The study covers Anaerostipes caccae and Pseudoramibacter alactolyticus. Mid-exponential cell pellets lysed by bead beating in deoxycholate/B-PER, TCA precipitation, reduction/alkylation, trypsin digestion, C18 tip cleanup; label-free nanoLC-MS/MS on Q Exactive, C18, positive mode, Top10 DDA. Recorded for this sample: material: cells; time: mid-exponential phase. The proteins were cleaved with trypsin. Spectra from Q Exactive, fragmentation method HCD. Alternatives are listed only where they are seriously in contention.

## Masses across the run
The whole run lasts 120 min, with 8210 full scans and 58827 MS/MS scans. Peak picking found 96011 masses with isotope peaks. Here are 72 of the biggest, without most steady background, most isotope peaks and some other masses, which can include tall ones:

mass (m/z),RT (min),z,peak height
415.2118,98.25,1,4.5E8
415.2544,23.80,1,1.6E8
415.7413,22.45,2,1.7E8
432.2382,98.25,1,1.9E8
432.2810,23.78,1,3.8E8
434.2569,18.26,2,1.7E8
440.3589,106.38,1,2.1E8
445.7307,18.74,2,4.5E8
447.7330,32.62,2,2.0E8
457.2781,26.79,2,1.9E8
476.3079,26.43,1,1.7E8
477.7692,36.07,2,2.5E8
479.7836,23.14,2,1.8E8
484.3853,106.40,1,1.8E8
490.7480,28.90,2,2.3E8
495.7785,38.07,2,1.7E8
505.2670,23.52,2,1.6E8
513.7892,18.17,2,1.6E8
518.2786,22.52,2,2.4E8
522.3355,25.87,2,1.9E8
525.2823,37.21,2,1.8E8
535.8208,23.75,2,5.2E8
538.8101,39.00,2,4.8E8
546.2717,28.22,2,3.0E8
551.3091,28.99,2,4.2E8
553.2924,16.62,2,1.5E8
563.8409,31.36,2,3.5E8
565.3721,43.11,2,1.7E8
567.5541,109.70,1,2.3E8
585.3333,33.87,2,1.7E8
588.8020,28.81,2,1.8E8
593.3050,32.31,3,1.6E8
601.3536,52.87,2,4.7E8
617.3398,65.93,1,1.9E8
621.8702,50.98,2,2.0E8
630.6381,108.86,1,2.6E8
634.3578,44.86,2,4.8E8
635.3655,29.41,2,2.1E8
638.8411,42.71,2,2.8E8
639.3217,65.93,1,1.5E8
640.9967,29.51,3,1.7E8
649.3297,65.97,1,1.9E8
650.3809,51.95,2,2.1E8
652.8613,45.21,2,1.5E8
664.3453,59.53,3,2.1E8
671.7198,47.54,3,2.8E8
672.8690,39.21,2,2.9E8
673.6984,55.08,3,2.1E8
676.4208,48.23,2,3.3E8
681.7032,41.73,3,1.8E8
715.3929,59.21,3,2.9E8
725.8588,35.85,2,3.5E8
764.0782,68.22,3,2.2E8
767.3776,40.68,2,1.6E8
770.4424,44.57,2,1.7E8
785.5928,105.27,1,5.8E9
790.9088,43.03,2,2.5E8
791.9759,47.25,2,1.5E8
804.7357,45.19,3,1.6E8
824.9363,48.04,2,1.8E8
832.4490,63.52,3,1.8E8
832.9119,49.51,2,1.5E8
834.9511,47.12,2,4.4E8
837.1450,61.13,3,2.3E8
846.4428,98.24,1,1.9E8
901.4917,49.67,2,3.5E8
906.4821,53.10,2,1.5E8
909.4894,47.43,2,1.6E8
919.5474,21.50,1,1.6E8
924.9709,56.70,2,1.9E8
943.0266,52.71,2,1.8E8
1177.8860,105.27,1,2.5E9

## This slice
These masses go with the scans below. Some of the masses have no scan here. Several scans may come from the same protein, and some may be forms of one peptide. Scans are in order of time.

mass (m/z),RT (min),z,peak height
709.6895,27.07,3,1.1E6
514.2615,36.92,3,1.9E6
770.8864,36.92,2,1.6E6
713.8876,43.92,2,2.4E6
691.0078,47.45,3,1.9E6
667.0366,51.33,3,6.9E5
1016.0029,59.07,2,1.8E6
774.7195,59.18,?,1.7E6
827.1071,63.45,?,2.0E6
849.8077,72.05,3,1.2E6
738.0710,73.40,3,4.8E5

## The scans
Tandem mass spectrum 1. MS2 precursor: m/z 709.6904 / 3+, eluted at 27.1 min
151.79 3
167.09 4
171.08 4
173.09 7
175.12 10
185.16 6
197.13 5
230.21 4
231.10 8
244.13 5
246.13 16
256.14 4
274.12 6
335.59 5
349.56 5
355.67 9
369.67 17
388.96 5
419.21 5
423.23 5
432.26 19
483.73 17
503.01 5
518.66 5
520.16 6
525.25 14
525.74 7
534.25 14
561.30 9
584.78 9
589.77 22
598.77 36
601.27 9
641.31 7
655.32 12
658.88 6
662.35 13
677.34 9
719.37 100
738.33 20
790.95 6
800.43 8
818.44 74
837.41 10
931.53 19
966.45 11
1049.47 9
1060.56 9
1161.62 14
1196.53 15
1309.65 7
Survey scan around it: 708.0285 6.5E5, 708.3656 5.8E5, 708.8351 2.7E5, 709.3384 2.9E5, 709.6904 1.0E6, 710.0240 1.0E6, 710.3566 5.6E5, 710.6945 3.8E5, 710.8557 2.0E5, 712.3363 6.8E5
Fragment annotation:
ion	m/z
y1 +R	175.12
y4 +GSL	432.26
y5 +E	561.30
y6 +T	662.35
y7 +G	719.37
y8 +V	818.44
y9 +I	931.53
y10 +E	1060.56
y11 +T	1161.62
b2 +TA	173.09
b3 +A	244.13
b6 +HGY	601.27
b7 +H	738.33
b7 2+	369.67
b8 +V	837.41
b8 2+	419.21
b9 +E	966.45
b9 2+	483.73
b10 2+ +T	534.25
b11 +E	1196.53
b11 2+	598.77
b12 2+ +I	655.32
y8-H2O	800.43
b10-H2O	1049.47
b10-H2O 2+	525.25
b11-H2O 2+	589.77
int ET	231.10
Best hit: TAAHGYHVETEIVGTEGSLR
Conf.: 99%
Source protein: Oxidoreductase, NAD-binding domain protein (ANACAC_02116, B0MFL7, Anaerostipes caccae)

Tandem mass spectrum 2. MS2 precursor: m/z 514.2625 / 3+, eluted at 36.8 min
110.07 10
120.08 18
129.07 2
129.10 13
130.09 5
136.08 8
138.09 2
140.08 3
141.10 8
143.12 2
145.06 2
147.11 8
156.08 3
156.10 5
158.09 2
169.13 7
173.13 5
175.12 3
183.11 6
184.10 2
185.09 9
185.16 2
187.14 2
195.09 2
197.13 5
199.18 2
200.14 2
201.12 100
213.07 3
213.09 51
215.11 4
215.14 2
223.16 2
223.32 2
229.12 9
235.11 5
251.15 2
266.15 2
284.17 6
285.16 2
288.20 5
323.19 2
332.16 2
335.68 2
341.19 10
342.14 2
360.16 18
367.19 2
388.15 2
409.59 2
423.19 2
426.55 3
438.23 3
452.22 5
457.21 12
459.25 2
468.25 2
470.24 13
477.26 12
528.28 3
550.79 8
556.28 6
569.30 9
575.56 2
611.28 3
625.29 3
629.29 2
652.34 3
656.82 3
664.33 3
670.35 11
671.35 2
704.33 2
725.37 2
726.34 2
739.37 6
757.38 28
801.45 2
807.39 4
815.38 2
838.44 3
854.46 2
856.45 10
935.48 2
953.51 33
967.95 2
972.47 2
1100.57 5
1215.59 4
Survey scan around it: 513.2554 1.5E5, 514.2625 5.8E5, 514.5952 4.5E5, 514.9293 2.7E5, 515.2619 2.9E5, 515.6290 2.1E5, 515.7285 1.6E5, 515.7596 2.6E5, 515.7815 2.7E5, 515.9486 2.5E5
Fragment annotation:
ion	m/z
y1 +K	147.11
y2 +H	284.17
y3 +G	341.19
y4 +E	470.24
y5 +V	569.30
y5 2+	285.16
y6 +T	670.35
y6 2+	335.68
y7 +S	757.38
y8 +V	856.45
y9 +P	953.51
y9 2+	477.26
y10 +F	1100.57
y10 2+	550.79
y11 +D	1215.59
y12 2+ +P	656.82
y12 3+	438.23
b2 +DL	229.12
b9	972.47
y1-H2O	129.10
y1-NH3	130.09
y3-H2O	323.19
y4-H2O	452.22
y6-H2O	652.34
y7-H2O	739.37
y8-H2O	838.44
y9-H2O	935.48
y9-H2O 2+	468.25
b4-H2O	423.19
a2	201.12
int PV-CO	169.13
int PD-CO	185.09
int GH	195.09
int PV	197.13
int PD	213.09
int PDF	360.16
int PDFP	457.21
int PDFPV	556.28
imm. H	110.07
imm. F	120.08
Best hit: DLPDFPVSTVEGHK
Conf.: 99%
Source protein: Purine nucleoside phosphorylase (ANACAC_01507, B0MD64, Anaerostipes caccae)

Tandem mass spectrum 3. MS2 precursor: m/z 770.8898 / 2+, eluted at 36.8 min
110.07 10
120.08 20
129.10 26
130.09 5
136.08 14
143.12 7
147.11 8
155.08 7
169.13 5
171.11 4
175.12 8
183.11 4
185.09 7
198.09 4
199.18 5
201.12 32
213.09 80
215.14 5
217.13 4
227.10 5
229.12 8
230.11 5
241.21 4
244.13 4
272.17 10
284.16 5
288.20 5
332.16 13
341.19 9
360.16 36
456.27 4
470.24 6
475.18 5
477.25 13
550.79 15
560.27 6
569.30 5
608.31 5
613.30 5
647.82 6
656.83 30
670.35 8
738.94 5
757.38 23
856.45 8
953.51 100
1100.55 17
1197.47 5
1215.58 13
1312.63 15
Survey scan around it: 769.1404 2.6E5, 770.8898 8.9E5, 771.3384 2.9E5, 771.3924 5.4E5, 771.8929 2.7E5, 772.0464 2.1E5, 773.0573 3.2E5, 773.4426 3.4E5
Same neutral mass as scan 2, at another charge and at about the same time. Recurring here: that scan's y7, y8, y9, y9 2+, y10, y10 2+, y11 and y12 2+.
Fragment annotation:
ion	m/z
y1 +K	147.11
y3 +GH	341.19
y4 +E	470.24
y5 +V	569.30
y6 +T	670.35
y7 +S	757.38
y8 +V	856.45
y9 +P	953.51
y9 2+	477.25
y10 +F	1100.55
y10 2+	550.79
y11 +D	1215.58
y11 2+	608.31
y12 2+ +P	656.83
b2 +DL	229.12
y1-H2O	129.10
y1-NH3	130.09
y12-H2O 2+	647.82
a2	201.12
int PD-CO	185.09
int PD	213.09
int PDF	360.16
imm. H	110.07
imm. F	120.08
Best hit: DLPDFPVSTVEGHK
Conf.: 99%
Source protein: Purine nucleoside phosphorylase (ANACAC_01507, B0MD64, Anaerostipes caccae)

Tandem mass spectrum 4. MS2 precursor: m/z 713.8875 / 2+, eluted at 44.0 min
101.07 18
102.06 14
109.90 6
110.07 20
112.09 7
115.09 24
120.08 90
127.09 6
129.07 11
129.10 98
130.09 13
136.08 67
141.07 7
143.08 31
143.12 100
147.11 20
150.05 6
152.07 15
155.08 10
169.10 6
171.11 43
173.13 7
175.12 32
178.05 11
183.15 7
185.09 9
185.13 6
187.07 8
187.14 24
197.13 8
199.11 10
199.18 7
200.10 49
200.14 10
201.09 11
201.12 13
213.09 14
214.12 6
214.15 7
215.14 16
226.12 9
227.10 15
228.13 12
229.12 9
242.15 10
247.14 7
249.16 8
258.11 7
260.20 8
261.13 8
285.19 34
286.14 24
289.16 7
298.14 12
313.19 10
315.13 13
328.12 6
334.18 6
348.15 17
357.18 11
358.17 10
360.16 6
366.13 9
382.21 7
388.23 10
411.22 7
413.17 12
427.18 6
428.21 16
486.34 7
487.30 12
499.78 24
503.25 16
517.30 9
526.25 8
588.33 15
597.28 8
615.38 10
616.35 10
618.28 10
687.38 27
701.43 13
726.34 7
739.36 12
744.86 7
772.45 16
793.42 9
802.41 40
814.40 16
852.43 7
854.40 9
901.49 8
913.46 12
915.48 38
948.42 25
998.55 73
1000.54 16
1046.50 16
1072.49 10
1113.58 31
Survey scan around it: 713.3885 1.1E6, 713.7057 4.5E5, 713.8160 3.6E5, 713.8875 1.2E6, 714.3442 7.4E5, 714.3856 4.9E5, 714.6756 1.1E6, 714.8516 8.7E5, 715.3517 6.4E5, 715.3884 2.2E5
Fragment annotation:
ion	m/z
y1 +K	147.11
y2 +I	260.20
y5 +EGA	517.30
y6 +A	588.33
y7 +L	701.43
y8 +A	772.45
y9 +E	901.49
y10 +P	998.55
y10 2+	499.78
y11 +D	1113.58
b2 +AA	143.08
b3 +G	200.10
b4 +I	313.19
b5 +D	428.21
y1-H2O	129.10
y1-NH3	130.09
a2	115.09
a4	285.19
int AGI	242.15
int AEG	258.11
int GID	286.14
int PEA	298.14
int AGID	357.18
int PEAL	411.22
int DPEA	413.17
imm. E	102.06
Best hit: AAGIDPEALAEGAIK via the M+1 peak
Conf.: 99%
Source protein: Oxidoreductase, NAD-binding domain protein (ANACAC_02116, B0MFL7, Anaerostipes caccae)

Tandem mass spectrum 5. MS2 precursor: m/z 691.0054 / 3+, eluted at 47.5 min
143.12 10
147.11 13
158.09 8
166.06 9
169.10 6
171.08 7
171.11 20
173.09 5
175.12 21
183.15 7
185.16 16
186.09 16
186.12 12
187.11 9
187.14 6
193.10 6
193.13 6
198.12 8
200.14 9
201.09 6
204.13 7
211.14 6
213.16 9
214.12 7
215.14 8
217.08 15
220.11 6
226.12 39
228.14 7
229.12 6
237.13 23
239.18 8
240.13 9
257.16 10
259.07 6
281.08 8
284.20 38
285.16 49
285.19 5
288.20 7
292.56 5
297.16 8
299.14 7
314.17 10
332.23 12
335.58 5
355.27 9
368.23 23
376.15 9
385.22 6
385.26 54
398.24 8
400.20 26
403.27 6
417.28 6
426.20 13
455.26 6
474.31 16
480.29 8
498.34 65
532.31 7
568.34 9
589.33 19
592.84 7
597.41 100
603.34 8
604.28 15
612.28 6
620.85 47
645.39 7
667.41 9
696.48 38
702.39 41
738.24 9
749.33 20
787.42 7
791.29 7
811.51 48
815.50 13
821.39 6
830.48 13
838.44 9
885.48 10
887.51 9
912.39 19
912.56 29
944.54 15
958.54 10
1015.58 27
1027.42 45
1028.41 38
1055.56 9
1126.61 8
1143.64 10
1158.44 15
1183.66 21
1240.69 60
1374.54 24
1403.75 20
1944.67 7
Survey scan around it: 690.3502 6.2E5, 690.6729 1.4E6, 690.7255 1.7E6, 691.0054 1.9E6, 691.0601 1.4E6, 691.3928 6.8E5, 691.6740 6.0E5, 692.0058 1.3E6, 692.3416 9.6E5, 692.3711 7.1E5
Fragment annotation:
ion	m/z
y1 +R	175.12
y2 +I	288.20
y3 +P	385.26
y3 2+	193.13
y4 +L	498.34
y5 +V	597.41
y6 +V	696.48
y7 +D	811.51
y8 +T	912.56
b2 +VH	237.13
b3 +Y	400.20
b6 +YEG	749.33
b7 +Y	912.39
b8 +D	1027.42
b11 +MTD	1374.54
y1-NH3	158.09
y3-NH3	368.23
int DVV	314.17
Best hit: VHYYEGYDMTDVVLPIR via the M+1 peak
Conf.: 99%
Source protein: Purine nucleoside phosphorylase (ANACAC_01507, B0MD64, Anaerostipes caccae)

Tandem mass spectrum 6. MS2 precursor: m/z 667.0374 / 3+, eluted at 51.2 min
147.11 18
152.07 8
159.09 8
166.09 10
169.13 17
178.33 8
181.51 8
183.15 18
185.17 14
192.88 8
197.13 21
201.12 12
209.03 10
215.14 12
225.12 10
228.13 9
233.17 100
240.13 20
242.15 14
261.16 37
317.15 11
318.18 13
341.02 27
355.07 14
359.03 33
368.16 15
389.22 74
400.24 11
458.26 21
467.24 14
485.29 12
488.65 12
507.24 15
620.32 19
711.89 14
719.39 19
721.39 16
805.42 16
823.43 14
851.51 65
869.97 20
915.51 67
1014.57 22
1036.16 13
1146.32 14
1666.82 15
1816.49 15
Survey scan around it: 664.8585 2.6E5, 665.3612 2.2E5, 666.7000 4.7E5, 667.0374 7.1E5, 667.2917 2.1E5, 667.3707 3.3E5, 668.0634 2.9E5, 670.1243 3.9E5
Fragment annotation:
ion	m/z
y4	507.24
y5 +I	620.32
y6 +V	719.39
y8 +PV	915.51
y8 2+	458.26
y9 +V	1014.57
b2 +FI	261.16
y8-CH4SO	851.51
a2	233.17
int IFG	318.18
int FGY	368.16
Best hit: FIFGYVEKVPVVIM(+15.99)QGR via the M+1 peak
Conf.: 90%
Source protein: Purine nucleoside phosphorylase (ANACAC_01507, B0MD64, Anaerostipes caccae)

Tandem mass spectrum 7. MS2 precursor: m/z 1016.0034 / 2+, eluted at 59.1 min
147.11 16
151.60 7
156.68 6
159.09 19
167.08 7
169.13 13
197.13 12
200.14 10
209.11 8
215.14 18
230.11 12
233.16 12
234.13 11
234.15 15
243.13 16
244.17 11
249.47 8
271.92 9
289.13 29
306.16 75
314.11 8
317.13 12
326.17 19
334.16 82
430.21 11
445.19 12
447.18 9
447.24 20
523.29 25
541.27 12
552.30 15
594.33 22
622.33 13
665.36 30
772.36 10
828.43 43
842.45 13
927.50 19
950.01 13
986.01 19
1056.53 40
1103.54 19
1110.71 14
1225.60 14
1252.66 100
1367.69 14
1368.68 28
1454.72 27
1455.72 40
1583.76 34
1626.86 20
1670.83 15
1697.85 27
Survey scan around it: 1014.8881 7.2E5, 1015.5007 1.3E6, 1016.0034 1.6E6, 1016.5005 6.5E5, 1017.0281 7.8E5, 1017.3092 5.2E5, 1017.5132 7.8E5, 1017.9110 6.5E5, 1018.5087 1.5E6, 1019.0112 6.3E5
Fragment annotation:
ion	m/z
y1 +K	147.11
y5	523.29
y6 +A	594.33
y7 +A	665.36
y8 +Y	828.43
y9 +V	927.50
y10 +E	1056.53
y12 +PV	1252.66
y13 +D	1367.69
y14 +S	1454.72
y15 +E	1583.76
b2 +WF	334.16
b3 +L	447.24
a2	306.16
int PV-CO	169.13
int PV	197.13
int LE-CO	215.14
int GAT	230.11
int LE	243.13
int PVE	326.17
int LESD	445.19
imm. W	159.09
y14 iso1	1455.72
Best hit: WFLESDPVEVYAAGATFK via the M+1 peak
Conf.: 99%
Source protein: Oxidoreductase, NAD-binding domain protein (ANACAC_02116, B0MFL7, Anaerostipes caccae)

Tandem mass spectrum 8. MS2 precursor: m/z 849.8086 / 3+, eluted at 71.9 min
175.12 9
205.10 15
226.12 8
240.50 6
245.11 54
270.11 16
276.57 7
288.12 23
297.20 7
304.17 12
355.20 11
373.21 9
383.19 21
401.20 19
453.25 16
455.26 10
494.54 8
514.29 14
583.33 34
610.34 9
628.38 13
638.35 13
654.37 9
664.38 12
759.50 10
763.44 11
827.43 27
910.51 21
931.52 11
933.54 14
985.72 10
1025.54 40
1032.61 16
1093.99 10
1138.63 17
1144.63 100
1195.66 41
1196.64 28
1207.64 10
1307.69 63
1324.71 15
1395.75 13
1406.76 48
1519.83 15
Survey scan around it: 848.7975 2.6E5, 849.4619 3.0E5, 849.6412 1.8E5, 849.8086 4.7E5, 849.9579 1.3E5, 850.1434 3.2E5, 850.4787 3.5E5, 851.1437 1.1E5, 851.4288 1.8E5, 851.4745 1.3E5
Fragment annotation:
ion	m/z
y1 +R	175.12
y10	1144.63
y11 +Y	1307.69
y12 +V	1406.76
b3 +ADT	288.12
b4 +L	401.20
b5 +I	514.29
b3-H2O	270.11
b4-H2O	383.19
a4	373.21
Best hit: ADTLIVGGTSLIVYPAAGLIHYFR
Conf.: 90%
Source protein: NAD-dependent protein deacetylase (cobB, E6MGV3, Pseudoramibacter alactolyticus)

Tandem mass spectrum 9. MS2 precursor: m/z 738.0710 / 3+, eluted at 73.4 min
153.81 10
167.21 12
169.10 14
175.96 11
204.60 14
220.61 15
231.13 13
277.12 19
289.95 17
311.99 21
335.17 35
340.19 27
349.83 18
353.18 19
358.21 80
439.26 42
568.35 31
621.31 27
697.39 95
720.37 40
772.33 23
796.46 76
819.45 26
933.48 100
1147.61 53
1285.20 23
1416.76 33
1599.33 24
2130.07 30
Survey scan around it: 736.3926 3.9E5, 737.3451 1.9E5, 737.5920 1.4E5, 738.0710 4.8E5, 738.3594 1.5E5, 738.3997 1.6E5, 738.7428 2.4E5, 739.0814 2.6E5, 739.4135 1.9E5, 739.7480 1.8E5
Fragment annotation:
ion	m/z
y5	621.31
y6 +V	720.37
y7 +V	819.45
b12 2+	697.39
b14 2+ +VV	796.46
Best hit: GRFIFGYVEKVPVVIM(+15.99)Q(+0.98)GR
Conf.: 55%
Source protein: Purine nucleoside phosphorylase (ANACAC_01507, B0MD64, Anaerostipes caccae), if the peptide is right

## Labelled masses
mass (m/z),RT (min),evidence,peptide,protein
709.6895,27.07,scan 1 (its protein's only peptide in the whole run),TAAHGYHVETEIVGTEGSLR,"Oxidoreductase, NAD-binding domain protein (B0MFL7) (rests on one peptide)"
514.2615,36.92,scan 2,DLPDFPVSTVEGHK,Purine nucleoside phosphorylase (B0MD64)
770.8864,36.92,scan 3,DLPDFPVSTVEGHK,Purine nucleoside phosphorylase (B0MD64)
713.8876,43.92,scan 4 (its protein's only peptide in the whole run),AAGIDPEALAEGAIK via the M+1 peak,"Oxidoreductase, NAD-binding domain protein (B0MFL7) (rests on one peptide)"
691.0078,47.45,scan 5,VHYYEGYDMTDVVLPIR via the M+1 peak,Purine nucleoside phosphorylase (B0MD64)
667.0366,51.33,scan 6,FIFGYVEKVPVVIM(+15.99)QGR via the M+1 peak,Purine nucleoside phosphorylase (B0MD64)
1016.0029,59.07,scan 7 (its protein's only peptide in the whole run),WFLESDPVEVYAAGATFK via the M+1 peak,"Oxidoreductase, NAD-binding domain protein (B0MFL7) (rests on one peptide)"
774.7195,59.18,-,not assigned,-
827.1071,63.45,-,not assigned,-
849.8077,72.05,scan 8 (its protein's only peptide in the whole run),ADTLIVGGTSLIVYPAAGLIHYFR,cobB (rests on one peptide)
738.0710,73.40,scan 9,GRFIFGYVEKVPVVIM(+15.99)Q(+0.98)GR (uncertain),"Purine nucleoside phosphorylase (B0MD64), if the peptide is right"

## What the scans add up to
- Scans 1, 4 and 7: 3 peptides of Oxidoreductase, NAD-binding domain protein (ANACAC_02116, B0MFL7, Anaerostipes caccae). These scans cover residues 153-167, 189-206 and 238-257 of its 339 residues.
- Scans 2, 3, 5 and 6: 3 peptides of Purine nucleoside phosphorylase (ANACAC_01507, B0MD64, Anaerostipes caccae). These scans cover residues 50-63 and 66-99 of its 277 residues. Scan 9 may belong here too.